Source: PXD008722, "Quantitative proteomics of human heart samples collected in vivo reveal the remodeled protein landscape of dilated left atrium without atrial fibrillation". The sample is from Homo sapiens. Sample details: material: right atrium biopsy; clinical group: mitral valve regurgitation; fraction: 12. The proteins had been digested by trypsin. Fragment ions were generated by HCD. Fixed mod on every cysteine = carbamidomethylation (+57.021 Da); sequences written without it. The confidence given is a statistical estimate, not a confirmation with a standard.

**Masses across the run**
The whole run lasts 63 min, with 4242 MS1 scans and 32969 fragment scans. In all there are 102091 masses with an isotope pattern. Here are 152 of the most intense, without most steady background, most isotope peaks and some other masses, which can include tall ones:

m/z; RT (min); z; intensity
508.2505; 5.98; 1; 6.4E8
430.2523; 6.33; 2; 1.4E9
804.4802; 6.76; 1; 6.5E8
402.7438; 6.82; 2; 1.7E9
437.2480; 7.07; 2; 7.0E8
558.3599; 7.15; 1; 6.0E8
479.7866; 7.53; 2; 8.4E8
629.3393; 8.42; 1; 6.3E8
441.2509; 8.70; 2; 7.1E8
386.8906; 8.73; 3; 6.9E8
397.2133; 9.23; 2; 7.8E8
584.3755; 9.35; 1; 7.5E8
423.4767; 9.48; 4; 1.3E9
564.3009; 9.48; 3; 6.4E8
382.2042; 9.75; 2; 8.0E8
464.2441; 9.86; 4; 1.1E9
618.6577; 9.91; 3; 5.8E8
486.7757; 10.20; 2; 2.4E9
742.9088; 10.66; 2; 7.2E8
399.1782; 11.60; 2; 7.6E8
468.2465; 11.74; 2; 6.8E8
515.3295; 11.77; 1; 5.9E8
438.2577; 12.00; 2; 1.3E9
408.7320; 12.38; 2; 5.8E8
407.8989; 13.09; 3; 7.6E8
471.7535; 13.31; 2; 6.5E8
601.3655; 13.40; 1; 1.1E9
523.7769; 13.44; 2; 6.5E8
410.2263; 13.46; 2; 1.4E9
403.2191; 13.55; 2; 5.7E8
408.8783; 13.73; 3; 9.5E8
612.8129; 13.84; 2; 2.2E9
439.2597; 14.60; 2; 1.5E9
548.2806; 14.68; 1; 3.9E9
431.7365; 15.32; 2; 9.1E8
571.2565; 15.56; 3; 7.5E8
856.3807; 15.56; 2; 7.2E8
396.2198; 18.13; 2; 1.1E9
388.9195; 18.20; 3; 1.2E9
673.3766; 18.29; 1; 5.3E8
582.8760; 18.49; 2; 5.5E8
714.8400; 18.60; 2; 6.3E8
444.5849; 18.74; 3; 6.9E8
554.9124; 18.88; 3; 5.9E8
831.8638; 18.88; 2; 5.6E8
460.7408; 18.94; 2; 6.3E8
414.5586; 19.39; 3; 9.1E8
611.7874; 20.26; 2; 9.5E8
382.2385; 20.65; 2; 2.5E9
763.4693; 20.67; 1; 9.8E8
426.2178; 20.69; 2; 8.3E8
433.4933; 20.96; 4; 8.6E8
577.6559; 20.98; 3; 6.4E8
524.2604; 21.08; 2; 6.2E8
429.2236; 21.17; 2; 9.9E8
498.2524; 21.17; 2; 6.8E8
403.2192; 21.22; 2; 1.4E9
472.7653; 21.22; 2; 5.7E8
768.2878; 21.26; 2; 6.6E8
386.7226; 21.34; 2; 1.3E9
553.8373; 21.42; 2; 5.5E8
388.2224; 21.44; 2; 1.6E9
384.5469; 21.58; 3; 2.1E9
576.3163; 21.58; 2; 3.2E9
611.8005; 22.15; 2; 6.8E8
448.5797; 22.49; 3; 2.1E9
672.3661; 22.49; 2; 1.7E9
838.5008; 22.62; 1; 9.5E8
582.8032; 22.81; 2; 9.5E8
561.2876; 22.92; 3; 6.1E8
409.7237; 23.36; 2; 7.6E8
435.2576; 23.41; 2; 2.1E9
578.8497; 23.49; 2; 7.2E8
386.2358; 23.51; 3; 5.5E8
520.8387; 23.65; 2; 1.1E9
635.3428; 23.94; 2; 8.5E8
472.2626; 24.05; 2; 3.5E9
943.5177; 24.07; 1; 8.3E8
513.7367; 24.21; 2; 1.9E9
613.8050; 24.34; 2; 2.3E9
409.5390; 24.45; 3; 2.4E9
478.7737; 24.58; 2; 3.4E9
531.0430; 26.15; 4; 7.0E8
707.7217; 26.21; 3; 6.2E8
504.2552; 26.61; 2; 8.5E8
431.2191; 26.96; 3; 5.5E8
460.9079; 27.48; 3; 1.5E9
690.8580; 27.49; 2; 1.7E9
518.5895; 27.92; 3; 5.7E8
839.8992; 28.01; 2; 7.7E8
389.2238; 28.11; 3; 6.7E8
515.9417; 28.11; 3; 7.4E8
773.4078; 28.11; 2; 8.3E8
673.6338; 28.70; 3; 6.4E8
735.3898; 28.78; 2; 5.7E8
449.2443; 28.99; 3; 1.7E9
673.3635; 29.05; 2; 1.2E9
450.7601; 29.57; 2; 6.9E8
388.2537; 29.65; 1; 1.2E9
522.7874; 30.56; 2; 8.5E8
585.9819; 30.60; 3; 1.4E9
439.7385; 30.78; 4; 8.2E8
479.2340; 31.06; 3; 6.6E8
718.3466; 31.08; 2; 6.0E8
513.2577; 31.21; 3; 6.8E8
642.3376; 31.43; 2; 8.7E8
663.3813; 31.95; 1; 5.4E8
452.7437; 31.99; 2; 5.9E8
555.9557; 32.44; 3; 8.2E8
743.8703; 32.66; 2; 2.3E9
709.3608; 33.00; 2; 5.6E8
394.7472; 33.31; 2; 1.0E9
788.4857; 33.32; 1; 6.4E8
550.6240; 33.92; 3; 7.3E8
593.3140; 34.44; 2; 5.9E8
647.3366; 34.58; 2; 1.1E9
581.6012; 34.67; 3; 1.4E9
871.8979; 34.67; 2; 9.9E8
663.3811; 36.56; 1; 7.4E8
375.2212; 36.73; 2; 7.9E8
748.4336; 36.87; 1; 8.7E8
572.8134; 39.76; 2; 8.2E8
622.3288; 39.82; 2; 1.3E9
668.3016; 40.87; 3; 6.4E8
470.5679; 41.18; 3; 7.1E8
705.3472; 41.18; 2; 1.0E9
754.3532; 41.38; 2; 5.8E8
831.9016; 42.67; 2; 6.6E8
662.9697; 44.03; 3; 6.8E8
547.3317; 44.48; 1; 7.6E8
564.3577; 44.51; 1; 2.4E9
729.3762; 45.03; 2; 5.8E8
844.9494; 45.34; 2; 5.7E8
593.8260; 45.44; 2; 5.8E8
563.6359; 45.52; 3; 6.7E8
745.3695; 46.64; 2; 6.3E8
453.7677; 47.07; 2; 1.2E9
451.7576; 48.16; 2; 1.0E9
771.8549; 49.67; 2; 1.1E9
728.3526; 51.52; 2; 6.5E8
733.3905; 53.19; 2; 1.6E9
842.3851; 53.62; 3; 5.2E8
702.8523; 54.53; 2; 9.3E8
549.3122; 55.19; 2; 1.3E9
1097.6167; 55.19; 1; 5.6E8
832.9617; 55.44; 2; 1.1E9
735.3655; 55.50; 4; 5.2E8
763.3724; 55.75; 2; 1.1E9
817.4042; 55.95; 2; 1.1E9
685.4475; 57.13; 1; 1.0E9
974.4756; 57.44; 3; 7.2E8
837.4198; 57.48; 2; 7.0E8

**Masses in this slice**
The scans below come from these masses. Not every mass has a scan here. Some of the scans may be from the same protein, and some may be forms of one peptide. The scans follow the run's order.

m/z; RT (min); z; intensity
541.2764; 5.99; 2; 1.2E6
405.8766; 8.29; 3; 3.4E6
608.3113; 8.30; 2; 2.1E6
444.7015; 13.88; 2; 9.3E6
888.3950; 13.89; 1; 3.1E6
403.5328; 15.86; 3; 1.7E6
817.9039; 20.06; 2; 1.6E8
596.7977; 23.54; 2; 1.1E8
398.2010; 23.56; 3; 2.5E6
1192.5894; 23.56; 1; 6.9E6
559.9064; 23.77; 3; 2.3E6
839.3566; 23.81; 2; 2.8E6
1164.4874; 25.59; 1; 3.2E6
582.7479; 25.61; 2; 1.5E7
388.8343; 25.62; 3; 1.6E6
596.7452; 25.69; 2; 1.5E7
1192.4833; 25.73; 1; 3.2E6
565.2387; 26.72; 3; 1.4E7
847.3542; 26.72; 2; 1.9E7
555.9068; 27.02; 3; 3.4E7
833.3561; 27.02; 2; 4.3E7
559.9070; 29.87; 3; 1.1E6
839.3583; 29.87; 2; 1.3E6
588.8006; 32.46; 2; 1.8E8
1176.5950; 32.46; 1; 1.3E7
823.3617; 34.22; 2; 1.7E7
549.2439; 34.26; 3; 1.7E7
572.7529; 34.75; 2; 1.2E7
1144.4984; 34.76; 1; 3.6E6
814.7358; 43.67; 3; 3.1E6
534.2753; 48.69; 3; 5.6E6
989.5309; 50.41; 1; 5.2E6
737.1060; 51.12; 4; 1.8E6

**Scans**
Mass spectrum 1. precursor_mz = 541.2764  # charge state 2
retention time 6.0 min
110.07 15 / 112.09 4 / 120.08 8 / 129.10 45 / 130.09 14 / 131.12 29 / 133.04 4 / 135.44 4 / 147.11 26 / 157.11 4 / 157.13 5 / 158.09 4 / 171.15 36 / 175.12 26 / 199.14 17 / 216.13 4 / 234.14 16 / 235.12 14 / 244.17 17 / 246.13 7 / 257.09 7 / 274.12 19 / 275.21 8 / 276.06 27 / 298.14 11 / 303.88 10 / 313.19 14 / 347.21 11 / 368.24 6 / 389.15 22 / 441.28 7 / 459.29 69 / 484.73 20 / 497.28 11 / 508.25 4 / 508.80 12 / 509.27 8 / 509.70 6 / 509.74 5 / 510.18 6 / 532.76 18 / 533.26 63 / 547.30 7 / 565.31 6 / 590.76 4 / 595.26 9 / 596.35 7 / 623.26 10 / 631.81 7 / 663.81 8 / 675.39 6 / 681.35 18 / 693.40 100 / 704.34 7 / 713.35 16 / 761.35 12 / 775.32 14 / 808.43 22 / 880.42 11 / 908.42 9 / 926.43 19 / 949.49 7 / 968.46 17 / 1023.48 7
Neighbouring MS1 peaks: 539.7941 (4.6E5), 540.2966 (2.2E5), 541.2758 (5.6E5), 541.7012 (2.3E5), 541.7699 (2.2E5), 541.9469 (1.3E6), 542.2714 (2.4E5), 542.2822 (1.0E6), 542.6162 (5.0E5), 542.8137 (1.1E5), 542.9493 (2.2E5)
Fragment annotation: 147.11 -> y1; 275.21 -> y2; 459.29 -> y4; 596.35 -> y5; 693.40 -> y6; 347.21 -> y6^2; 808.43 -> y7; 968.46 -> y8; 484.73 -> y8^2; 274.12 -> b2; 389.15 -> b3; 623.26 -> b5; 129.10 -> y1-H2O; 130.09 -> y1-NH3; 441.28 -> y4-H2O; 675.39 -> y6-H2O; 246.13 -> a2; 595.26 -> a5; 532.76 -> parent-NH3^2; 216.13 -> int. SK; 235.12 -> int. PH; 276.06 -> int. CD; 313.19 -> int. PSK; 510.18 -> int. CDPH; 547.30 -> int. PHPSK; 110.07 -> imm H; 133.04 -> imm C(cam)
Rank 1: LCDPHPSKK
Conf.: 99%
Source protein: Ubiquitin-protein ligase E3A (UBE3A, Q05086)

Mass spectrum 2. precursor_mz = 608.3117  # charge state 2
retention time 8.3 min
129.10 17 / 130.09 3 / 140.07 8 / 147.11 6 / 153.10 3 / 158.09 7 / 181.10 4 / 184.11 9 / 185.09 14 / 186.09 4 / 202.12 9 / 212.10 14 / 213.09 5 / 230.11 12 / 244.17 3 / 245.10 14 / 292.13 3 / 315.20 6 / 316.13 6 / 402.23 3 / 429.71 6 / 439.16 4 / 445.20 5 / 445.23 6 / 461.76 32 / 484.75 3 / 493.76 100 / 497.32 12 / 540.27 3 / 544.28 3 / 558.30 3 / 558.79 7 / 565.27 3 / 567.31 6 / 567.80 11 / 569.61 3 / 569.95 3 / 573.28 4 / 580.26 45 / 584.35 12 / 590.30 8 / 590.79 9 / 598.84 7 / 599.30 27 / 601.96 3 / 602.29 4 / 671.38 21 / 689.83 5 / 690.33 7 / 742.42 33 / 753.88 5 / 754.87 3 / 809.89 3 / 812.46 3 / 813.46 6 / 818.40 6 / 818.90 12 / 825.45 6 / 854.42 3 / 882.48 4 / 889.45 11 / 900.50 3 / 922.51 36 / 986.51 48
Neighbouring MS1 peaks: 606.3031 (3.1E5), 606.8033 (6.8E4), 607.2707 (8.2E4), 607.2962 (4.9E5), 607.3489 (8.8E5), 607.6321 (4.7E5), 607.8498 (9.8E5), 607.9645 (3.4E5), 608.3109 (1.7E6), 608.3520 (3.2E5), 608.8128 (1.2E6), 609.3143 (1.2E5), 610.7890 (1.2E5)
Fragment annotation: 147.11 -> y1; 244.17 -> y2; 497.32 -> y4; 584.35 -> y5; 671.38 -> y6; 742.42 -> y7; 889.45 -> y8; 445.23 -> y8^2; 986.51 -> y9; 493.76 -> y9^2; 544.28 -> y10^2; 230.11 -> b2; 129.10 -> y1-H2O; 130.09 -> y1-NH3; 825.45 -> y8-CH4SO; 922.51 -> y9-CH4SO; 461.76 -> y9-CH4SO^2; 484.75 -> y9-H2O^2; 212.10 -> b2-H2O; 213.09 -> b2-NH3; 202.12 -> a2; 599.30 -> parent-H2O^2; 185.09 -> int. SP; 245.10 -> int. PM(+15.99); 316.13 -> int. PM(+15.99)A
Rank 1: QTPM(+15.99)ASSPRPK
Conf.: 99%
Source protein: Heterochromatin protein 1-binding protein 3 (HP1BP3, Q5SSJ5)

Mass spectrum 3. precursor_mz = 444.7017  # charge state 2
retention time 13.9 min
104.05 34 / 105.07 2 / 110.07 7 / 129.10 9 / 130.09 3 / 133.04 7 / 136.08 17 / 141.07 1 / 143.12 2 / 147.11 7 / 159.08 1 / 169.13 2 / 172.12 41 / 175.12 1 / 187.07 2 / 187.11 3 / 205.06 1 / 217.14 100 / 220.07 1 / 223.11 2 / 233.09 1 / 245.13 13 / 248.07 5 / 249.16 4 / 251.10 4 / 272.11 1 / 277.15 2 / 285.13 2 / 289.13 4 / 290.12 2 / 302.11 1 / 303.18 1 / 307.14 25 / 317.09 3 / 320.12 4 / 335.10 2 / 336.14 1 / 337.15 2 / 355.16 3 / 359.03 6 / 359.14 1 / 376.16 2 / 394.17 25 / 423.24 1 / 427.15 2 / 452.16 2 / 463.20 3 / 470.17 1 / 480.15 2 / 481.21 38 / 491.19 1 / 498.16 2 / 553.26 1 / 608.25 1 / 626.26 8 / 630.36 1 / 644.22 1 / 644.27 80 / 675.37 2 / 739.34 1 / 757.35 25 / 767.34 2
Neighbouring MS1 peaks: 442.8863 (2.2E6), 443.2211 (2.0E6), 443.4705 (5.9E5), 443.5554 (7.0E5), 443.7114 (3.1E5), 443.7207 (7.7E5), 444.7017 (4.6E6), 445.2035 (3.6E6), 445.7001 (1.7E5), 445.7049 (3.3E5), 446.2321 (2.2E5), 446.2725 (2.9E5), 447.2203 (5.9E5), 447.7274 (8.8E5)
Fragment annotation: 147.11 -> y1; 307.14 -> y2; 394.17 -> y3; 481.21 -> y4; 644.27 -> y5; 757.35 -> y6; 245.13 -> b2; 129.10 -> y1-H2O; 130.09 -> y1-NH3; 289.13 -> y2-H2O; 290.12 -> y2-NH3; 376.16 -> y3-H2O; 463.20 -> y4-H2O; 626.26 -> y5-H2O; 739.34 -> y6-H2O; 217.14 -> a2; 220.07 -> int. SC-CO; 223.11 -> int. YS-CO; 233.09 -> int. YS-H2O; 248.07 -> int. SC; 249.16 -> int. LY-CO; 251.10 -> int. YS; 277.15 -> int. LY; 317.09 -> int. SSC-H2O; 335.10 -> int. SSC; 498.16 -> int. YSSC; 104.05 -> imm M; 133.04 -> imm C(cam); 136.08 -> imm Y
Rank 1: MLYSSCK
Conf.: 99%
Source protein: Twinfilin-2 (TWF2, Q6IBS0) (or a close relative)

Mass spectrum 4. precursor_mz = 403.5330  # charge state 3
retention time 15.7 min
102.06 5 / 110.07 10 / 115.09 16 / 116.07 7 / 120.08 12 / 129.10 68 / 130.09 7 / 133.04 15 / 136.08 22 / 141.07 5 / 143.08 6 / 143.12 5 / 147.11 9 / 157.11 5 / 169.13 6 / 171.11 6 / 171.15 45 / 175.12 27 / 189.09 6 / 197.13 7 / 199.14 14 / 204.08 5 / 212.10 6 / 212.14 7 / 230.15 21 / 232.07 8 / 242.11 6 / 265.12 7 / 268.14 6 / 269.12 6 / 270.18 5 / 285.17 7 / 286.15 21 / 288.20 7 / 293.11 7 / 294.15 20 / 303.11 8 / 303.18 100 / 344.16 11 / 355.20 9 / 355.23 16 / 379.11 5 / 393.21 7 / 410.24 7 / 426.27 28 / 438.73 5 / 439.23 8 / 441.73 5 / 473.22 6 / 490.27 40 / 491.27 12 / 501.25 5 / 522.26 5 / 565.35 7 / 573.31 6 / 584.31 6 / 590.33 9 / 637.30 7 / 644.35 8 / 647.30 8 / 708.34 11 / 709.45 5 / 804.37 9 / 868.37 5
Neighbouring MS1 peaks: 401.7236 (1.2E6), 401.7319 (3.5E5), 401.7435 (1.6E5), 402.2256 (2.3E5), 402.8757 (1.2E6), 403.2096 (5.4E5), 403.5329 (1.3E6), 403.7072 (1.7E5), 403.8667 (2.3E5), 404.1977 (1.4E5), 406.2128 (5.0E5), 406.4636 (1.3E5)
Fragment annotation: 147.11 -> y1; 294.15 -> y2; 393.21 -> y3; 490.27 -> y4; 637.30 -> y5; 708.34 -> y6; 868.37 -> y7; 199.14 -> b2; 270.18 -> b3; 501.25 -> b5; 129.10 -> y1-H2O; 130.09 -> y1-NH3; 230.15 -> y2-CH4SO; 426.27 -> y4-CH4SO; 573.31 -> y5-CH4SO; 644.35 -> y6-CH4SO; 804.37 -> y7-CH4SO; 171.15 -> a2; 303.11 -> int. AAC; 344.16 -> int. M(+15.99)PV; 379.11 -> int. CAM(+15.99); 133.04 -> imm C(cam)
Rank 1: VVAACAM(+15.99)PVM(+15.99)K
Conf.: 99%
Source protein: NADH-ubiquinone oxidoreductase 75 kDa subunit, mitochondrial (NDUFS1, P28331)

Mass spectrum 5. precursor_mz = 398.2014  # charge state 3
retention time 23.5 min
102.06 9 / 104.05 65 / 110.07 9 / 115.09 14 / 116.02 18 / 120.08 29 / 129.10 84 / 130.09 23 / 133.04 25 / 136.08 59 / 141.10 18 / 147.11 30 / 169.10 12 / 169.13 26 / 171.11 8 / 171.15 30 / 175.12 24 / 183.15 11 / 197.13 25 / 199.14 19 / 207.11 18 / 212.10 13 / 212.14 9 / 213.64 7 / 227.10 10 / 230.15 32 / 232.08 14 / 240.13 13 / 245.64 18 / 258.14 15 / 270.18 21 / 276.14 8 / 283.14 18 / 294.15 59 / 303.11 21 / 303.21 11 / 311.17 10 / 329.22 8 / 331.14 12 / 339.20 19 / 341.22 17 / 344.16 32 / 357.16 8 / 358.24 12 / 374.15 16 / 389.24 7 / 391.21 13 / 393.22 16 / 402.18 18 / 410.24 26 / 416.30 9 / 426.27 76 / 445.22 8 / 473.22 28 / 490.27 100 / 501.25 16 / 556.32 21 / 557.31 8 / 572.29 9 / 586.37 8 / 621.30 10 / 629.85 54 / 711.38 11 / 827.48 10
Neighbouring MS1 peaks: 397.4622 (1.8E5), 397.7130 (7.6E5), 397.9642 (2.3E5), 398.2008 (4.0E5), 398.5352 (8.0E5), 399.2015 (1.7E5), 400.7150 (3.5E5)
Compared with scan 4, this peptide measures about 15.99 Da lighter. Recurring here: that scan's b2, b3, b5, y1, y2, y3 and y4.
Fragment annotation: 147.11 -> y1; 294.15 -> y2; 393.22 -> y3; 490.27 -> y4; 245.64 -> y4^2; 199.14 -> b2; 270.18 -> b3; 341.22 -> b4; 501.25 -> b5; 572.29 -> b6; 129.10 -> y1-H2O; 130.09 -> y1-NH3; 230.15 -> y2-CH4SO; 276.14 -> y2-H2O; 329.22 -> y3-CH4SO; 426.27 -> y4-CH4SO; 213.64 -> y4-CH4SO^2; 557.31 -> y5-CH4SO; 171.15 -> a2; 303.11 -> int. AAC; 344.16 -> int. PVM(+15.99); 374.15 -> int. AACA; 402.18 -> int. VAAC; 104.05 -> imm M; 133.04 -> imm C(cam)
Rank 1: VVAACAMPVM(+15.99)K
Conf.: 99%
Source protein: NADH-ubiquinone oxidoreductase 75 kDa subunit, mitochondrial (NDUFS1, P28331)

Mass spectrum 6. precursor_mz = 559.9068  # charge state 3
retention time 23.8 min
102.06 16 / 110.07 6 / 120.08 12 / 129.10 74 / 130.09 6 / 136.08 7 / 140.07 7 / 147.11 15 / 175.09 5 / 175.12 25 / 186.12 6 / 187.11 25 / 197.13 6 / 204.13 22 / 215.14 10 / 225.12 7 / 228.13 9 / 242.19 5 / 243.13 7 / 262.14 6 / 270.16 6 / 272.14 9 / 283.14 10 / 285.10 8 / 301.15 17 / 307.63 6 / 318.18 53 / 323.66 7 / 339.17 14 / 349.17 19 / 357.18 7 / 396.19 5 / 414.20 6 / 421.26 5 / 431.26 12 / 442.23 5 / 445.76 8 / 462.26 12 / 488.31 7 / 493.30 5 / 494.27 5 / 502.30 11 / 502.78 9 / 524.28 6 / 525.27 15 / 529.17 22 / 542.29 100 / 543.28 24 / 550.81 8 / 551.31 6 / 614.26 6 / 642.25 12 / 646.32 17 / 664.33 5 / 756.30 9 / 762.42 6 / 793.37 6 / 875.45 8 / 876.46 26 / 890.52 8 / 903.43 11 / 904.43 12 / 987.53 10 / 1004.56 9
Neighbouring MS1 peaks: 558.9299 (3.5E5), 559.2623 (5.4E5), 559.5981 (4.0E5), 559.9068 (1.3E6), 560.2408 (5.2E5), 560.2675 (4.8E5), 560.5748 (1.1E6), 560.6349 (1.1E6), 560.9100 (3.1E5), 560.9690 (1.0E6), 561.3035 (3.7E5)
Fragment annotation: 147.11 -> y1; 262.14 -> y2; 349.17 -> y3; 175.09 -> y3^2; 462.26 -> y4; 664.33 -> y5; 793.37 -> y6; 285.10 -> b2; 529.17 -> b4; 642.25 -> b5; 756.30 -> b6; 129.10 -> y1-H2O; 130.09 -> y1-NH3; 646.32 -> y5-H2O; 323.66 -> y5-H2O^2; 614.26 -> a5; 102.06 -> imm E; 110.07 -> imm H
Rank 1: M(+15.99)HEDINEEW(+15.99)ISDK
Conf.: 85%
Source protein: NADH-ubiquinone oxidoreductase 75 kDa subunit, mitochondrial (NDUFS1, P28331)

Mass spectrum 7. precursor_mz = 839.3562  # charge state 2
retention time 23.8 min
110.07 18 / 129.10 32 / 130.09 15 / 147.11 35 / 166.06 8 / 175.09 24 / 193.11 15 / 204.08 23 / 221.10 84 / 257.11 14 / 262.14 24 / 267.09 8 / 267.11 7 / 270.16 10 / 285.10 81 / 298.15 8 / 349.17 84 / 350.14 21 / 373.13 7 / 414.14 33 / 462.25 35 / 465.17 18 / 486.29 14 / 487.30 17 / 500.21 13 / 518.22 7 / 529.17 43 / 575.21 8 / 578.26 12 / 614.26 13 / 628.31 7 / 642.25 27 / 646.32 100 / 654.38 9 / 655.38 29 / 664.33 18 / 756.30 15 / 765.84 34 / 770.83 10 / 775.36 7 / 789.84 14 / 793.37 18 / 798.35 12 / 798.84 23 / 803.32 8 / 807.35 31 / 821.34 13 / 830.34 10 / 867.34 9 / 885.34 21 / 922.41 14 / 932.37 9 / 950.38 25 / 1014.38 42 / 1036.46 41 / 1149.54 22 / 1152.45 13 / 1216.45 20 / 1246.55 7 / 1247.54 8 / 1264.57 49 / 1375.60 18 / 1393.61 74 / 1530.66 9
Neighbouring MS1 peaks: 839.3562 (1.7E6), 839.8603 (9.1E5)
The same neutral mass as scan 6, at another charge and at about the same time. Shared peaks include that scan's b5, b6, y1, y2, y3, y4, y5 and y6.
Fragment annotation: 147.11 -> y1; 262.14 -> y2; 349.17 -> y3; 462.25 -> y4; 664.33 -> y5; 793.37 -> y6; 922.41 -> y7; 1036.46 -> y8; 1149.54 -> y9; 1264.57 -> y10; 1393.61 -> y11; 1530.66 -> y12; 765.84 -> y12^2; 285.10 -> b2; 414.14 -> b3; 529.17 -> b4; 642.25 -> b5; 756.30 -> b6; 885.34 -> b7; 1014.38 -> b8; 1216.45 -> b9; 129.10 -> y1-H2O; 130.09 -> y1-NH3; 646.32 -> y5-H2O; 775.36 -> y6-H2O; 1246.55 -> y10-H2O; 1247.54 -> y10-NH3; 1375.60 -> y11-H2O; 221.10 -> b2-CH4SO; 267.09 -> b2-H2O; 350.14 -> b3-CH4SO; 465.17 -> b4-CH4SO; 578.26 -> b5-CH4SO; 821.34 -> b7-CH4SO; 867.34 -> b7-H2O; 950.38 -> b8-CH4SO; 1152.45 -> b9-CH4SO; 257.11 -> a2; 614.26 -> a5; 267.11 -> int. HE; 373.13 -> int. NEE; 518.22 -> int. W(+15.99)ISD; 575.21 -> int. NEEW(+15.99); 110.07 -> imm H
Rank 1: M(+15.99)HEDINEEW(+15.99)ISDK
Conf.: 90%
Source protein: NADH-ubiquinone oxidoreductase 75 kDa subunit, mitochondrial (NDUFS1, P28331)

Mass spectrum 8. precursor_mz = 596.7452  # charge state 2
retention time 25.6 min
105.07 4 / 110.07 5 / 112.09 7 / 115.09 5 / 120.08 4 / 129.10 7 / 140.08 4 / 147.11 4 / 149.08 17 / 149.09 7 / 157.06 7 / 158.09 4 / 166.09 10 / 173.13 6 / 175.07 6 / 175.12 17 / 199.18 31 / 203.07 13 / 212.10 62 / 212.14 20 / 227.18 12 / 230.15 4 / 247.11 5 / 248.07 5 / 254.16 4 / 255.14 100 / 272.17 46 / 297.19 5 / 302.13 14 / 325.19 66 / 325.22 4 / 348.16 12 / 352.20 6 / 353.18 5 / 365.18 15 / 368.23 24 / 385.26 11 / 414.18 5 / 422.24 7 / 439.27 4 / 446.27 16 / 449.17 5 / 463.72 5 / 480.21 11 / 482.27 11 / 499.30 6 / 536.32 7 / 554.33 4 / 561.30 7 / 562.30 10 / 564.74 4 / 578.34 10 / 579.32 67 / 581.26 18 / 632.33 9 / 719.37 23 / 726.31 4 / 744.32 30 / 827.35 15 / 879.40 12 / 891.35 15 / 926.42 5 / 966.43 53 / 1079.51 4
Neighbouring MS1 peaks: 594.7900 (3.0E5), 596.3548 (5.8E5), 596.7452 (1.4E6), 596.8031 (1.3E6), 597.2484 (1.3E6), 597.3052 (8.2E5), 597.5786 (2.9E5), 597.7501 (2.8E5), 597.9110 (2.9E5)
Fragment annotation: 147.11 -> y1; 365.18 -> y2; 480.21 -> y3; 581.26 -> y4; 744.32 -> y5; 891.35 -> y6; 203.07 -> b2; 302.13 -> b3; 449.17 -> b4; 129.10 -> y1-H2O; 348.16 -> y2-NH3; 726.31 -> y5-H2O; 827.35 -> y6-CH4SO; 926.42 -> y7-CH4SO; 175.07 -> a2; 564.74 -> parent-CH4SO^2
Rank 1: SDVM(+15.99)YTDW(+31.99)K
Conf.: 90%
Source protein: Alpha-1-acid glycoprotein 2 (ORM2, P19652)

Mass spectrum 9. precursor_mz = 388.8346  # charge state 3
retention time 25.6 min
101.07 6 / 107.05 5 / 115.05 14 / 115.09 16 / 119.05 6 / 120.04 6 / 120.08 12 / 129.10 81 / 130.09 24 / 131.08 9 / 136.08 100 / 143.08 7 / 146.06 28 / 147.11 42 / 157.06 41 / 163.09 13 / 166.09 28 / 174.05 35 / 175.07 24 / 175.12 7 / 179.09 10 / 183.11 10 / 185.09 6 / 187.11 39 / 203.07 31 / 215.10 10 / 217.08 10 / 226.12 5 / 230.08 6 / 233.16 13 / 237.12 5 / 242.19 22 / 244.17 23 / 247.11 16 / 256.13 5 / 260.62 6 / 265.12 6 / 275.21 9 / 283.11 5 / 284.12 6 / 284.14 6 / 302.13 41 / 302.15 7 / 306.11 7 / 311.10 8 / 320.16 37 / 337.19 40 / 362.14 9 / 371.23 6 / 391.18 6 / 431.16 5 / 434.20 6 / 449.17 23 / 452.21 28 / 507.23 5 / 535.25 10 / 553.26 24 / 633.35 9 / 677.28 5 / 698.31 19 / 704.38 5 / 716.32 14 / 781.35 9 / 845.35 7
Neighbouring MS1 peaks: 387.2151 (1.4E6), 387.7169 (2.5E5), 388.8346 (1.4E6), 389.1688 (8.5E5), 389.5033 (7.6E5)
Compared with scan 8, this peptide measures about 27.99 Da lighter. Recurring here: that scan's b2, b3, b4 and y1. Shifted by that mass: scan 8's y2 to 337.19, y3 to 452.21, y4 to 553.26, y5 to 716.32.
Fragment annotation: 147.11 -> y1; 337.19 -> y2; 452.21 -> y3; 553.26 -> y4; 716.32 -> y5; 203.07 -> b2; 302.13 -> b3; 449.17 -> b4; 129.10 -> y1-H2O; 130.09 -> y1-NH3; 320.16 -> y2-NH3; 434.20 -> y3-H2O; 535.25 -> y4-H2O; 698.31 -> y5-H2O; 845.35 -> y6-H2O; 284.12 -> b3-H2O; 431.16 -> b4-H2O; 175.07 -> a2; 187.11 -> int. DV-CO; 215.10 -> int. DV; 217.08 -> int. TD; 237.12 -> int. YT-CO; 247.11 -> int. VM(+15.99); 265.12 -> int. YT; 283.11 -> int. M(+15.99)Y-CO; 306.11 -> int. DW(+3.99); 311.10 -> int. M(+15.99)Y; 362.14 -> int. DVM(+15.99); 136.08 -> imm Y
Rank 1: SDVM(+15.99)YTDW(+3.99)K
Conf.: 90%
Source protein: Alpha-1-acid glycoprotein 2 (ORM2, P19652)

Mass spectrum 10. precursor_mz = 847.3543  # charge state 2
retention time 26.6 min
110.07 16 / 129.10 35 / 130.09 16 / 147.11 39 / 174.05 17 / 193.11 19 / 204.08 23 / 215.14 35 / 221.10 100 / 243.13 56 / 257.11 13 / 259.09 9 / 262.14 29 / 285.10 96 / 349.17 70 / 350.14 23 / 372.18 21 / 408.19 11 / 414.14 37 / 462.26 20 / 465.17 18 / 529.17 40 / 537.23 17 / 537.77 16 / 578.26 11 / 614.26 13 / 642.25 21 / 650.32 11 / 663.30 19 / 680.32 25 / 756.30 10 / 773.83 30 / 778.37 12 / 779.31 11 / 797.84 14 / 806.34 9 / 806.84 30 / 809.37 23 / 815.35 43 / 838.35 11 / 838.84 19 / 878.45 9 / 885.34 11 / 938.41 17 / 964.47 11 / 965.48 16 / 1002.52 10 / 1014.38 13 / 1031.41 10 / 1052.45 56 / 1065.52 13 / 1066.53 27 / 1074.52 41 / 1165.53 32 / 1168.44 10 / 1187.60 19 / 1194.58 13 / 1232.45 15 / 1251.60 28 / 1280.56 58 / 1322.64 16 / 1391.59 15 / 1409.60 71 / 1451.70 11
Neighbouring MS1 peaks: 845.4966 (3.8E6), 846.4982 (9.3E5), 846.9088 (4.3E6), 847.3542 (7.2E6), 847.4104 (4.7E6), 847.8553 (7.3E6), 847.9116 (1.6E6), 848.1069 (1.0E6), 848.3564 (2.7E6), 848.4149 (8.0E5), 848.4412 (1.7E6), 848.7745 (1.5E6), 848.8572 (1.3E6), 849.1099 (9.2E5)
Against scan 6, this peptide measures about 16.00 Da heavier. The peaks in common include that scan's b2, b4, b5, b6, y1, y2, y3 and y4. Moved by the same mass: scan 6's y5 to 680.32, y6 to 809.37.
Fragment annotation: 147.11 -> y1; 262.14 -> y2; 349.17 -> y3; 462.26 -> y4; 680.32 -> y5; 809.37 -> y6; 938.41 -> y7; 1052.45 -> y8; 1165.53 -> y9; 1280.56 -> y10; 1409.60 -> y11; 773.83 -> y12^2; 285.10 -> b2; 414.14 -> b3; 529.17 -> b4; 642.25 -> b5; 756.30 -> b6; 885.34 -> b7; 1014.38 -> b8; 1232.45 -> b9; 129.10 -> y1-H2O; 130.09 -> y1-NH3; 663.30 -> y5-NH3; 1391.59 -> y11-H2O; 221.10 -> b2-CH4SO; 350.14 -> b3-CH4SO; 465.17 -> b4-CH4SO; 578.26 -> b5-CH4SO; 1168.44 -> b9-CH4SO; 257.11 -> a2; 614.26 -> a5; 815.35 -> parent-CH4SO^2; 838.35 -> parent-H2O^2; 838.84 -> parent-NH3^2; 259.09 -> int. EE; 110.07 -> imm H
Rank 1: M(+15.99)HEDINEEW(+31.99)ISDK
Conf.: 90%
Source protein: NADH-ubiquinone oxidoreductase 75 kDa subunit, mitochondrial (NDUFS1, P28331)

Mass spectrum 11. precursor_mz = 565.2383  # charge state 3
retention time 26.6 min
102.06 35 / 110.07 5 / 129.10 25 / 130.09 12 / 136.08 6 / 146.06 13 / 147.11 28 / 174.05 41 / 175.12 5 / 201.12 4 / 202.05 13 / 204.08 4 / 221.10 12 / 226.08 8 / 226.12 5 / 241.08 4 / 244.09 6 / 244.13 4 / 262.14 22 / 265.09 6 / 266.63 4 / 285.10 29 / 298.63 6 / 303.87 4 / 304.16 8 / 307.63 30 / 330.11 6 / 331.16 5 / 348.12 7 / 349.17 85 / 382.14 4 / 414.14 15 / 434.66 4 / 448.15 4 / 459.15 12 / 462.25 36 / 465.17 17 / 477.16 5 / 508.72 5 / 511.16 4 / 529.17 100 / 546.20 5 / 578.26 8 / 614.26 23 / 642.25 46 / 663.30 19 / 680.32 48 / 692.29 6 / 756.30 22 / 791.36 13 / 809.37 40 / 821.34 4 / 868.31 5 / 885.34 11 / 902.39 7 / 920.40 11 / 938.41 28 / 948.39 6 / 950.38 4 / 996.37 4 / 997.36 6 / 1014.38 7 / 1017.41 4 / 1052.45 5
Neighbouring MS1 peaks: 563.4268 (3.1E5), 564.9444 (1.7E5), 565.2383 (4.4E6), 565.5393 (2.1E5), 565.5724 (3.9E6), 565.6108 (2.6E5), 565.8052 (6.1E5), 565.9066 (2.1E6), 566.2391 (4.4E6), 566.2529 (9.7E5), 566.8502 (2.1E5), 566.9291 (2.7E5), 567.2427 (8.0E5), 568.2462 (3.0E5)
The same neutral mass as scan 10, at another charge and at about the same time. Recurring here: that scan's y1, y2, y3, y4, y5, y6, y7 and y8.
Fragment annotation: 147.11 -> y1; 262.14 -> y2; 349.17 -> y3; 462.25 -> y4; 680.32 -> y5; 809.37 -> y6; 938.41 -> y7; 1052.45 -> y8; 285.10 -> b2; 414.14 -> b3; 529.17 -> b4; 265.09 -> b4^2; 642.25 -> b5; 756.30 -> b6; 885.34 -> b7; 1014.38 -> b8; 129.10 -> y1-H2O; 130.09 -> y1-NH3; 244.13 -> y2-H2O; 331.16 -> y3-H2O; 663.30 -> y5-NH3; 791.36 -> y6-H2O; 920.40 -> y7-H2O; 221.10 -> b2-CH4SO; 465.17 -> b4-CH4SO; 511.16 -> b4-H2O; 578.26 -> b5-CH4SO; 821.34 -> b7-CH4SO; 868.31 -> b7-NH3; 434.66 -> b7-NH3^2; 950.38 -> b8-CH4SO; 996.37 -> b8-H2O; 997.36 -> b8-NH3; 614.26 -> a5; 201.12 -> int. IS; 226.08 -> int. NE-H2O; 244.09 -> int. NE; 330.11 -> int. EW(+31.99)-H2O; 348.12 -> int. EW(+31.99); 382.14 -> int. HED; 459.15 -> int. EEW(+31.99)-H2O; 477.16 -> int. EEW(+31.99); 102.06 -> imm E; 110.07 -> imm H
Rank 1: M(+15.99)HEDINEEW(+31.99)ISDK
Conf.: 90%
Source protein: NADH-ubiquinone oxidoreductase 75 kDa subunit, mitochondrial (NDUFS1, P28331)

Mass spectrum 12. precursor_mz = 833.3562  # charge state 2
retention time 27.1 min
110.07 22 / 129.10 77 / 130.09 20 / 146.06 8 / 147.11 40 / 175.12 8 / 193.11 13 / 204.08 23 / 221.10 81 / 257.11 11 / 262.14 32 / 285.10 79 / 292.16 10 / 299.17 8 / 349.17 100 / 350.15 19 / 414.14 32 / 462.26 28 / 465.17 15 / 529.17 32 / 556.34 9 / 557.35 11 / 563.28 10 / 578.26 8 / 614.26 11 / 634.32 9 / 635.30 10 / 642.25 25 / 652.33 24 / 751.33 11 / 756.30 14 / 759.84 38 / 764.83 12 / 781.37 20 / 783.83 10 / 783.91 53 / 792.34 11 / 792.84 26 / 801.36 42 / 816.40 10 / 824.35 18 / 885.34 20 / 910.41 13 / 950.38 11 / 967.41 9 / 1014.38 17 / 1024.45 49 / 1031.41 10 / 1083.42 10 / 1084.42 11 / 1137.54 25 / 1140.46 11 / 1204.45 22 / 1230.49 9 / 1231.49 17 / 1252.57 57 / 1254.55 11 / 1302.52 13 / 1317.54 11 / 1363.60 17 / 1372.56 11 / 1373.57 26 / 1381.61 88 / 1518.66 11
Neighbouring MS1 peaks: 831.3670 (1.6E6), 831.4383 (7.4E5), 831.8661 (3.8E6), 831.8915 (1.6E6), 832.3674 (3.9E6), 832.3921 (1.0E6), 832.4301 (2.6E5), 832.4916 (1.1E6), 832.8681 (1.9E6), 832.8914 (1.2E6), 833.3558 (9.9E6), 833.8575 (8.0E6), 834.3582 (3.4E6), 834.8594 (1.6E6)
Relative to scan 7, this peptide measures about 12.00 Da lighter. The peaks in common include that scan's b5, b6, b7, b8, y1, y2, y3 and y4. Moved by the same mass: that scan's b9 to 1204.45, y5 to 652.33, y6 to 781.37, y7 to 910.41, y8 to 1024.45.
Fragment annotation: 147.11 -> y1; 262.14 -> y2; 349.17 -> y3; 462.26 -> y4; 652.33 -> y5; 781.37 -> y6; 910.41 -> y7; 1024.45 -> y8; 1137.54 -> y9; 1252.57 -> y10; 1381.61 -> y11; 1518.66 -> y12; 759.84 -> y12^2; 285.10 -> b2; 414.14 -> b3; 529.17 -> b4; 642.25 -> b5; 756.30 -> b6; 885.34 -> b7; 1014.38 -> b8; 1204.45 -> b9; 1317.54 -> b10; 129.10 -> y1-H2O; 130.09 -> y1-NH3; 634.32 -> y5-H2O; 635.30 -> y5-NH3; 1363.60 -> y11-H2O; 221.10 -> b2-CH4SO; 350.15 -> b3-CH4SO; 465.17 -> b4-CH4SO; 578.26 -> b5-CH4SO; 950.38 -> b8-CH4SO; 1140.46 -> b9-CH4SO; 257.11 -> a2; 614.26 -> a5; 801.36 -> parent-CH4SO^2; 824.35 -> parent-H2O^2; 110.07 -> imm H
Rank 1: M(+15.99)HEDINEEW(+3.99)ISDK
Conf.: 90%
Source protein: NADH-ubiquinone oxidoreductase 75 kDa subunit, mitochondrial (NDUFS1, P28331)

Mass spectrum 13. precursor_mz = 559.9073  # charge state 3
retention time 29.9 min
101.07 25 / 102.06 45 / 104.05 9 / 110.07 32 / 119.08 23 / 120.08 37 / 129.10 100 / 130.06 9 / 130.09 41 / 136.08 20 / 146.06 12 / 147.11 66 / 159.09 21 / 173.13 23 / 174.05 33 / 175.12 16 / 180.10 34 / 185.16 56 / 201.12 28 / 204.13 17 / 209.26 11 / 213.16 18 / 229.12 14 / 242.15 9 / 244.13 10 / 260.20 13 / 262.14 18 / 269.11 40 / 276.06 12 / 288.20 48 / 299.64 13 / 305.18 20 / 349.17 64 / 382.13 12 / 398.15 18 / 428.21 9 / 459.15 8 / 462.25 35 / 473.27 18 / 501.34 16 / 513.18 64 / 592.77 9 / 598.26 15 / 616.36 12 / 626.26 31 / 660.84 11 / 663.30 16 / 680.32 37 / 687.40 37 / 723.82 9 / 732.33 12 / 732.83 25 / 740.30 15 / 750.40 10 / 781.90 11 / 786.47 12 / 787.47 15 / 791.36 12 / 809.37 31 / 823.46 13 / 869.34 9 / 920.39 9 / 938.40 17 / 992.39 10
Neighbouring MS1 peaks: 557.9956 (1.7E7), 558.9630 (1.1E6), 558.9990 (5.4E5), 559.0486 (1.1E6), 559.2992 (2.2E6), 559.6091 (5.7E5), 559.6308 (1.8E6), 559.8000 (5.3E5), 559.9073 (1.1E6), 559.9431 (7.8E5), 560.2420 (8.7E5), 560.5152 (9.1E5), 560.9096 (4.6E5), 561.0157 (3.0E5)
Relative to scan 11, the neutral mass is about 15.99 Da lighter. Shared peaks include that scan's y1, y2, y3, y4, y5, y6 and y7. Moved by the same mass: that scan's b2 to 269.11, b3 to 398.15, b4 to 513.18, b5 to 626.26, b6 to 740.30.
Fragment annotation: 147.11 -> y1; 262.14 -> y2; 349.17 -> y3; 462.25 -> y4; 680.32 -> y5; 809.37 -> y6; 938.40 -> y7; 269.11 -> b2; 398.15 -> b3; 513.18 -> b4; 626.26 -> b5; 740.30 -> b6; 869.34 -> b7; 129.10 -> y1-H2O; 130.09 -> y1-NH3; 244.13 -> y2-H2O; 663.30 -> y5-NH3; 791.36 -> y6-H2O; 920.39 -> y7-H2O; 598.26 -> a5; 382.13 -> int. HED; 102.06 -> imm E; 104.05 -> imm M; 110.07 -> imm H; 159.09 -> imm W
Rank 1: MHEDINEEW(+31.99)ISDK
Conf.: 90%
Source protein: NADH-ubiquinone oxidoreductase 75 kDa subunit, mitochondrial (NDUFS1, P28331)

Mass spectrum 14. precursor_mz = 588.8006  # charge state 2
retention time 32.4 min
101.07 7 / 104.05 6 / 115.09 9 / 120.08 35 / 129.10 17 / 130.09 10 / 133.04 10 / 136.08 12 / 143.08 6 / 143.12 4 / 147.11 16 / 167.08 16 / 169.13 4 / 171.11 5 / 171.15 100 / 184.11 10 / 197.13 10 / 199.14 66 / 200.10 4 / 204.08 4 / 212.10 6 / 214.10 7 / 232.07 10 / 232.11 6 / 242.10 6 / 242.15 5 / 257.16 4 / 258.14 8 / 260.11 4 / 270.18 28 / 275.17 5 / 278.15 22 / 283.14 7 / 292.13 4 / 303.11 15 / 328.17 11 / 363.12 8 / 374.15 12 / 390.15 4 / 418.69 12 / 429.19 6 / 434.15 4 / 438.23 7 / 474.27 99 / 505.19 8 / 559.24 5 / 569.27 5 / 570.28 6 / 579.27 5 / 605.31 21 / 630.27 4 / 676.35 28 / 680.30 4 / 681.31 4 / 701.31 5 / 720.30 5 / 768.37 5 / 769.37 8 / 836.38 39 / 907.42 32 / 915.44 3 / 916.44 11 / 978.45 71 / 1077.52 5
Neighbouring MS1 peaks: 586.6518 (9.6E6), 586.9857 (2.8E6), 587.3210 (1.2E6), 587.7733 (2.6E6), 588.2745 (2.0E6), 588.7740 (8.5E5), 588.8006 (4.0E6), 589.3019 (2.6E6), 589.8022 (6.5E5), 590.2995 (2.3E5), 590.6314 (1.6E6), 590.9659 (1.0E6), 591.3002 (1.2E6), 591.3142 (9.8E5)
Relative to scan 5, the neutral mass is about 16.00 Da lighter. The peaks in common include that scan's b2, b3 and y1. Moved by the same mass: that scan's y2 to 278.15, y4 to 474.27.
Fragment annotation: 147.11 -> y1; 278.15 -> y2; 474.27 -> y4; 605.31 -> y5; 676.35 -> y6; 836.38 -> y7; 418.69 -> y7^2; 907.42 -> y8; 978.45 -> y9; 1077.52 -> y10; 199.14 -> b2; 270.18 -> b3; 129.10 -> y1-H2O; 130.09 -> y1-NH3; 171.15 -> a2; 115.09 -> int. AA-CO; 143.08 -> int. AA; 143.12 -> int. VA-CO; 169.13 -> int. PV-CO; 171.11 -> int. VA; 197.13 -> int. PV; 204.08 -> int. AC-CO; 232.07 -> int. AC; 242.15 -> int. VAA; 303.11 -> int. AAC; 328.17 -> int. MPV; 363.12 -> int. CAM; 374.15 -> int. AACA; 434.15 -> int. ACAM; 104.05 -> imm M; 133.04 -> imm C(cam)
Rank 1: VVAACAMPVMK
Conf.: 99%
Source protein: NADH-ubiquinone oxidoreductase 75 kDa subunit, mitochondrial (NDUFS1, P28331)

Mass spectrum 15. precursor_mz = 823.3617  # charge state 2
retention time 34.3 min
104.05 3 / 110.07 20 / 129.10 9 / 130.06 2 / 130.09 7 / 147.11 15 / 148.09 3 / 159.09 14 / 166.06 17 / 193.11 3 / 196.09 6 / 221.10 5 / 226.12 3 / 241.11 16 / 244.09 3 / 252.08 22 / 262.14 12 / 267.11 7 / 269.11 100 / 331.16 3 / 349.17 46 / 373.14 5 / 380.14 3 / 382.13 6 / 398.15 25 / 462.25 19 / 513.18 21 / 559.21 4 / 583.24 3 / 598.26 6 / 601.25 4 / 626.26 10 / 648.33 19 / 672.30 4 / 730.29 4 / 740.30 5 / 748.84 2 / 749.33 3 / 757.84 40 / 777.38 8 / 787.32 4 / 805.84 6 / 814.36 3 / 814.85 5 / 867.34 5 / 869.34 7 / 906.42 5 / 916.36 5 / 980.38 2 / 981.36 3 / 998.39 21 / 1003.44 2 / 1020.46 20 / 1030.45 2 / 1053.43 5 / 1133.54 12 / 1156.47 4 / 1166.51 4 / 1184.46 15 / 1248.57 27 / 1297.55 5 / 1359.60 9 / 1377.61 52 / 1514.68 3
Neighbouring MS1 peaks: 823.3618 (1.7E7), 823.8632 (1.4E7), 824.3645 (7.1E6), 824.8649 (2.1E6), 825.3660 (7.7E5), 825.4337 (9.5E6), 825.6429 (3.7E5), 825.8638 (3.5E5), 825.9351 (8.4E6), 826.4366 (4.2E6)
Relative to scan 7, this peptide measures about 31.99 Da lighter. Recurring here: scan 7's y1, y2, y3 and y4. Shifted by that mass: that scan's b9 to 1184.46.
Fragment annotation: 147.11 -> y1; 262.14 -> y2; 349.17 -> y3; 462.25 -> y4; 648.33 -> y5; 777.38 -> y6; 906.42 -> y7; 1020.46 -> y8; 1133.54 -> y9; 1248.57 -> y10; 1377.61 -> y11; 1514.68 -> y12; 757.84 -> y12^2; 269.11 -> b2; 398.15 -> b3; 513.18 -> b4; 626.26 -> b5; 740.30 -> b6; 869.34 -> b7; 998.39 -> b8; 1184.46 -> b9; 1297.55 -> b10; 129.10 -> y1-H2O; 130.09 -> y1-NH3; 331.16 -> y3-H2O; 1003.44 -> y8-NH3; 1359.60 -> y11-H2O; 748.84 -> y12-H2O^2; 749.33 -> y12-NH3^2; 380.14 -> b3-H2O; 980.38 -> b8-H2O; 981.36 -> b8-NH3; 241.11 -> a2; 598.26 -> a5; 1156.47 -> a9; 814.36 -> parent-H2O^2; 814.85 -> parent-NH3^2; 244.09 -> int. NE; 267.11 -> int. HE; 373.14 -> int. NEE; 382.13 -> int. HED; 559.21 -> int. NEEW; 104.05 -> imm M; 110.07 -> imm H; 159.09 -> imm W
Rank 1: MHEDINEEWISDK
Conf.: 99%
Source protein: NADH-ubiquinone oxidoreductase 75 kDa subunit, mitochondrial (NDUFS1, P28331)

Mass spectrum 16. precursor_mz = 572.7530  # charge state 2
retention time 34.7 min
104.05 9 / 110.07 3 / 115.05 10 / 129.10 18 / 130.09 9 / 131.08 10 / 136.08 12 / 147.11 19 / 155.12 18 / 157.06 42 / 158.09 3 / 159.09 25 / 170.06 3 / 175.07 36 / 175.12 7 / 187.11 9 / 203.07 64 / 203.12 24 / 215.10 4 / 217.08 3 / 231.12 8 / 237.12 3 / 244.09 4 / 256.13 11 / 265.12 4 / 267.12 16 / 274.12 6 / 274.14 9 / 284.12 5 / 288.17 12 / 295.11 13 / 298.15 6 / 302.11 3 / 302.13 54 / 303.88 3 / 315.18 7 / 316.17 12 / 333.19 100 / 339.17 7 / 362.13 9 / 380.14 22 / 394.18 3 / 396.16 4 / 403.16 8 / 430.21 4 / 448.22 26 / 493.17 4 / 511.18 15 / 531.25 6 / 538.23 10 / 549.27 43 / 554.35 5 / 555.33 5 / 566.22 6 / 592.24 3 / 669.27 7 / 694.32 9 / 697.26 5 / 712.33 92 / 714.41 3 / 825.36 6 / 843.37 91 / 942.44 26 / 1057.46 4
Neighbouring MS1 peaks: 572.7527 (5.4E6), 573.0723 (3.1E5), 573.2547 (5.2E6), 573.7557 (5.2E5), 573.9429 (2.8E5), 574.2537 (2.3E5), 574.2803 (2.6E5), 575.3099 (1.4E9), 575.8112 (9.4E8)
Relative to scan 9, the neutral mass is about 19.99 Da lighter. Recurring here: that scan's b2, b3 and y1.
Fragment annotation: 147.11 -> y1; 333.19 -> y2; 448.22 -> y3; 549.27 -> y4; 712.33 -> y5; 843.37 -> y6; 942.44 -> y7; 1057.46 -> y8; 203.07 -> b2; 302.13 -> b3; 129.10 -> y1-H2O; 130.09 -> y1-NH3; 315.18 -> y2-H2O; 316.17 -> y2-NH3; 430.21 -> y3-H2O; 531.25 -> y4-H2O; 694.32 -> y5-H2O; 825.36 -> y6-H2O; 284.12 -> b3-H2O; 175.07 -> a2; 274.14 -> a3; 187.11 -> int. DV-CO; 203.12 -> int. VM-CO; 215.10 -> int. DV; 217.08 -> int. TD; 231.12 -> int. VM; 237.12 -> int. YT-CO; 265.12 -> int. YT; 267.12 -> int. MY-CO; 274.12 -> int. DW-CO; 295.11 -> int. MY; 302.11 -> int. DW; 362.13 -> int. YTD-H2O; 380.14 -> int. YTD; 394.18 -> int. VMY; 396.16 -> int. MYT; 403.16 -> int. TDW; 511.18 -> int. MYTD; 566.22 -> int. YTDW; 104.05 -> imm M; 136.08 -> imm Y; 159.09 -> imm W
Rank 1: SDVMYTDWK
Conf.: 99%
Source protein: Alpha-1-acid glycoprotein 2 (ORM2, P19652)

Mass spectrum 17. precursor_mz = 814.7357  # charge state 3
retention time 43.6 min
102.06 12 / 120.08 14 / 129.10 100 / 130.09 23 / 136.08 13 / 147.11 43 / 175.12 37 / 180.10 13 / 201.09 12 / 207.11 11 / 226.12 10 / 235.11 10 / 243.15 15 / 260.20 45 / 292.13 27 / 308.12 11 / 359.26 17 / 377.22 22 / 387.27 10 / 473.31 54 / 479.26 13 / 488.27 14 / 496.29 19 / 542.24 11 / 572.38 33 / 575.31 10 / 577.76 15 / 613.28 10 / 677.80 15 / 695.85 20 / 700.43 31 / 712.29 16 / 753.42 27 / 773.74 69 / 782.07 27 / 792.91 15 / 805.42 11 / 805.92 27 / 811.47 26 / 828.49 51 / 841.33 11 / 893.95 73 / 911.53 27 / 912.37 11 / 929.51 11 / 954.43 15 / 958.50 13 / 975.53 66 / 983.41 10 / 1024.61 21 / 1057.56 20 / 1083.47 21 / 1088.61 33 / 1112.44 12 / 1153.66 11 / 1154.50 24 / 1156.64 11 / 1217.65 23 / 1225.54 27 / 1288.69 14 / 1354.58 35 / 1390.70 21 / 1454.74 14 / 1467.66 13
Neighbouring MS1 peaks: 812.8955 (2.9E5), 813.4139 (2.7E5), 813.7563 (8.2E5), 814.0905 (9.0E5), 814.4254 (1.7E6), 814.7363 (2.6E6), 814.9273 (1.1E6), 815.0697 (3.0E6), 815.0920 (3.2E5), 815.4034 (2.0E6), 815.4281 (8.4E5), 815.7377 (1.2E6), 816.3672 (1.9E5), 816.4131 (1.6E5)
Fragment annotation: 147.11 -> y1; 260.20 -> y2; 359.26 -> y3; 473.31 -> y4; 572.38 -> y5; 700.43 -> y6; 828.49 -> y7; 975.53 -> y8; 488.27 -> y8^2; 1088.61 -> y9; 1217.65 -> y10; 1288.69 -> y11; 243.15 -> b2; 496.29 -> b5; 954.43 -> b10; 1083.47 -> b11; 542.24 -> b11^2; 1154.50 -> b12; 577.76 -> b12^2; 1225.54 -> b13; 613.28 -> b13^2; 1354.58 -> b14; 677.80 -> b14^2; 1467.66 -> b15; 129.10 -> y1-H2O; 130.09 -> y1-NH3; 811.47 -> y7-NH3; 911.53 -> y8-CH4SO; 958.50 -> y8-NH3; 1024.61 -> y9-CH4SO; 1153.66 -> y10-CH4SO; 226.12 -> b2-NH3; 479.26 -> b5-NH3; 201.09 -> int. EA; 102.06 -> imm E
Rank 1: KNPGVGNGDDEAAELM(+15.99)QQVNVLK
Conf.: 99%
Source protein: Microtubule-associated protein RP/EB family member 1 (MAPRE1, Q15691)

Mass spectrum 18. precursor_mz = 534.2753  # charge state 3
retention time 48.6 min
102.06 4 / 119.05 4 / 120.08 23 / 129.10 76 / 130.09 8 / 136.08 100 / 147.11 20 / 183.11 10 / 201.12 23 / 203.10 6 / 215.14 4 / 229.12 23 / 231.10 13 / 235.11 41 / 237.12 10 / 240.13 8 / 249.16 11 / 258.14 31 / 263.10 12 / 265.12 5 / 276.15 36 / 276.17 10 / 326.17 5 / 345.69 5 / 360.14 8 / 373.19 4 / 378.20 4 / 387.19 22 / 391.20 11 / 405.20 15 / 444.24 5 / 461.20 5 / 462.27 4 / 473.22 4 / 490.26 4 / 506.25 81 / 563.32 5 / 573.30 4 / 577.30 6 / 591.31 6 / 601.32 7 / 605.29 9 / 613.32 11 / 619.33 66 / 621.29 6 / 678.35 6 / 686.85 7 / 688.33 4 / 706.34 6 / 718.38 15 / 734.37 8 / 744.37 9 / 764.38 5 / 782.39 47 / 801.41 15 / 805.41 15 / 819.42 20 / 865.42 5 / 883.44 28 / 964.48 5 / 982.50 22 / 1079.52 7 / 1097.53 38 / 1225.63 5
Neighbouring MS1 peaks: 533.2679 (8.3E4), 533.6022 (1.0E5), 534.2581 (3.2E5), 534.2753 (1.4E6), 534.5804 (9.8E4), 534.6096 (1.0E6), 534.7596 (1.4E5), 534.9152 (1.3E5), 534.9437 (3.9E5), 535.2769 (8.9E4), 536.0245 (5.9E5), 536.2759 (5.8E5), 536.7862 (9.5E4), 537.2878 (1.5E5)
Fragment annotation: 147.11 -> y1; 276.15 -> y2; 405.20 -> y3; 203.10 -> y3^2; 506.25 -> y4; 619.33 -> y5; 782.39 -> y6; 883.44 -> y7; 1097.53 -> y9; 1225.63 -> y10; 613.32 -> y10^2; 686.85 -> y11^2; 744.37 -> y12^2; 229.12 -> b2; 718.38 -> b6; 819.42 -> b7; 129.10 -> y1-H2O; 130.09 -> y1-NH3; 258.14 -> y2-H2O; 387.19 -> y3-H2O; 601.32 -> y5-H2O; 764.38 -> y6-H2O; 865.42 -> y7-H2O; 1079.52 -> y9-H2O; 801.41 -> b7-H2O; 964.48 -> b8-H2O; 201.12 -> a2; 215.14 -> int. LT; 231.10 -> int. TE; 235.11 -> int. DF-CO; 237.12 -> int. TY-CO; 263.10 -> int. DF; 265.12 -> int. TY; 276.17 -> int. FK; 360.14 -> int. TEE; 378.20 -> int. TYL; 391.20 -> int. DFK; 444.24 -> int. KDVT; 473.22 -> int. LTEE; 490.26 -> int. FKDV; 102.06 -> imm E; 120.08 -> imm F; 136.08 -> imm Y
Rank 1: IDFKDVTYLTEEK
Conf.: 99%
Source protein: Ubiquitin-protein ligase E3A (UBE3A, Q05086)

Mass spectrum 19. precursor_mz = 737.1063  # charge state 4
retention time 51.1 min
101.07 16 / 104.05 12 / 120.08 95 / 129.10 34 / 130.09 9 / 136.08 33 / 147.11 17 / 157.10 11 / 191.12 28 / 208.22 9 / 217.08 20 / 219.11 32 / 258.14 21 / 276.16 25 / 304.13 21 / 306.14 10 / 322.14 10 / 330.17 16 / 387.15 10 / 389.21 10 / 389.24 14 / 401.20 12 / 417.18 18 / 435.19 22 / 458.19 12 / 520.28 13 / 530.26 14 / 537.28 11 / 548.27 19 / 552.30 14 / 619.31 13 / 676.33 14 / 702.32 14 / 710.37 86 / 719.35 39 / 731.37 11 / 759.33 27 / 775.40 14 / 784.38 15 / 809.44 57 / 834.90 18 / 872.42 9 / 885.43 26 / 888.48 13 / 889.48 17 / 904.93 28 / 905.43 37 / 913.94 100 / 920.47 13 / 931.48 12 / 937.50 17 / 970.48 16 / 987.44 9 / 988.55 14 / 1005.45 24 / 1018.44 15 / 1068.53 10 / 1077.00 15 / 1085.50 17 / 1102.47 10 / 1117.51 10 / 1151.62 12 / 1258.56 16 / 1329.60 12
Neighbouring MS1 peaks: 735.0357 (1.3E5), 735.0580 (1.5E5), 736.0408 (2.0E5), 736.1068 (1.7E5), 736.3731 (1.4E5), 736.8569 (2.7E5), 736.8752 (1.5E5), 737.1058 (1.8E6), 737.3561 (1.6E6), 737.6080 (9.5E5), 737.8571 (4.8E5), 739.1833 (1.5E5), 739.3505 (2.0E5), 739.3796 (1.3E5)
Fragment annotation: 147.11 -> y1; 276.16 -> y2; 389.24 -> y3; 552.30 -> y4; 710.37 -> y6; 809.44 -> y7; 937.50 -> y8; 1068.53 -> y9; 784.38 -> y14^2; 834.90 -> y15^2; 885.43 -> y16^2; 913.94 -> y17^2; 970.48 -> y18^2; 1085.50 -> y20^2; 219.11 -> b2; 306.14 -> b3; 435.19 -> b4; 548.27 -> b5; 619.31 -> b6; 676.33 -> b7; 775.40 -> b8; 1005.45 -> b10; 129.10 -> y1-H2O; 130.09 -> y1-NH3; 258.14 -> y2-H2O; 920.47 -> y8-NH3; 904.93 -> y17-H2O^2; 905.43 -> y17-NH3^2; 1077.00 -> y20-NH3^2; 417.18 -> b4-H2O; 530.26 -> b5-H2O; 987.44 -> b10-H2O; 191.12 -> a2; 520.28 -> a5; 157.10 -> int. GV; 217.08 -> int. SE; 304.13 -> int. GTY-H2O; 322.14 -> int. GTY; 330.17 -> int. SEI; 387.15 -> int. GVDD; 401.20 -> int. ASEI; 101.07 -> imm Q; 104.05 -> imm M; 120.08 -> imm F; 136.08 -> imm Y
Rank 1: FASEIAGVDDLGTTGRGNDMQVGTYIEK with an M+1 precursor
Conf.: 99%
Source protein: NADH-ubiquinone oxidoreductase 75 kDa subunit, mitochondrial (NDUFS1, P28331)

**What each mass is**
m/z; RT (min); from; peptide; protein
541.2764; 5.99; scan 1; LCDPHPSKK; UBE3A
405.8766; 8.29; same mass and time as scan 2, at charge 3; QTPM(+15.99)ASSPRPK; HP1BP3
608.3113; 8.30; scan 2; QTPM(+15.99)ASSPRPK; HP1BP3
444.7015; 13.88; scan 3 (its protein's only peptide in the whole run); MLYSSCK; TWF2 (or a close relative) (rests on one peptide)
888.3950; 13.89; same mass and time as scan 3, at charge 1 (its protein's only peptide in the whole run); MLYSSCK; TWF2 (or a close relative) (rests on one peptide)
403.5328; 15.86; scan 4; VVAACAM(+15.99)PVM(+15.99)K; NDUFS1
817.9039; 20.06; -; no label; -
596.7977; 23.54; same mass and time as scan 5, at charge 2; VVAACAMPVM(+15.99)K; NDUFS1
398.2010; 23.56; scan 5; VVAACAMPVM(+15.99)K; NDUFS1
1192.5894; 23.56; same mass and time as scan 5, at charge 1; VVAACAMPVM(+15.99)K; NDUFS1
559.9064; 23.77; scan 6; M(+15.99)HEDINEEW(+15.99)ISDK; NDUFS1
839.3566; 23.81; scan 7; M(+15.99)HEDINEEW(+15.99)ISDK; NDUFS1
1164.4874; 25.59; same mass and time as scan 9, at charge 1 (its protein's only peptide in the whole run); SDVM(+15.99)YTDW(+3.99)K; ORM2 (rests on one peptide)
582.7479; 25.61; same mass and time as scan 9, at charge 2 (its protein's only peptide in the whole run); SDVM(+15.99)YTDW(+3.99)K; ORM2 (rests on one peptide)
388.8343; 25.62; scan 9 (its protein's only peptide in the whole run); SDVM(+15.99)YTDW(+3.99)K; ORM2 (rests on one peptide)
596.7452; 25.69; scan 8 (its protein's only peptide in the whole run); SDVM(+15.99)YTDW(+31.99)K; ORM2 (rests on one peptide)
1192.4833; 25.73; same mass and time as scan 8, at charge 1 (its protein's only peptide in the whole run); SDVM(+15.99)YTDW(+31.99)K; ORM2 (rests on one peptide)
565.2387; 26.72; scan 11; M(+15.99)HEDINEEW(+31.99)ISDK; NDUFS1
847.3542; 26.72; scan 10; M(+15.99)HEDINEEW(+31.99)ISDK; NDUFS1
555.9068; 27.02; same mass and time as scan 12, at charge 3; M(+15.99)HEDINEEW(+3.99)ISDK; NDUFS1
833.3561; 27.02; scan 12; M(+15.99)HEDINEEW(+3.99)ISDK; NDUFS1
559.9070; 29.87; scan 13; MHEDINEEW(+31.99)ISDK; NDUFS1
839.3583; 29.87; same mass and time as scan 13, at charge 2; MHEDINEEW(+31.99)ISDK; NDUFS1
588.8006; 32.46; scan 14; VVAACAMPVMK; NDUFS1
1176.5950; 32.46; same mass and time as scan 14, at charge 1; VVAACAMPVMK; NDUFS1
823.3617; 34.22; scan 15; MHEDINEEWISDK; NDUFS1
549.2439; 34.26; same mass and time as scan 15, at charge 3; MHEDINEEWISDK; NDUFS1
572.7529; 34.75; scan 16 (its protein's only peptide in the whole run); SDVMYTDWK; ORM2 (rests on one peptide)
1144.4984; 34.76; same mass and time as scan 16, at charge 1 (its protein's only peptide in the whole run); SDVMYTDWK; ORM2 (rests on one peptide)
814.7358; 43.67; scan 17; KNPGVGNGDDEAAELM(+15.99)QQVNVLK; MAPRE1
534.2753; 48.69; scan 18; IDFKDVTYLTEEK; UBE3A
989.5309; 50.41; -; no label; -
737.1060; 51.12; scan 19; FASEIAGVDDLGTTGRGNDMQVGTYIEK with an M+1 precursor; NDUFS1

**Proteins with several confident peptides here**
- Scans 1 and 18: 2 peptides of Ubiquitin-protein ligase E3A (UBE3A, Q05086). These scans cover residues 82-90 and 120-132 of its 875 residues.
- Scans 4, 5, 6, 7, 10, 11, 12, 13, 14, 15 and 19: 3 peptides of NADH-ubiquinone oxidoreductase 75 kDa subunit, mitochondrial (NDUFS1, P28331). These scans cover residues 88-98, 185-212 and 277-289 of its 727 residues.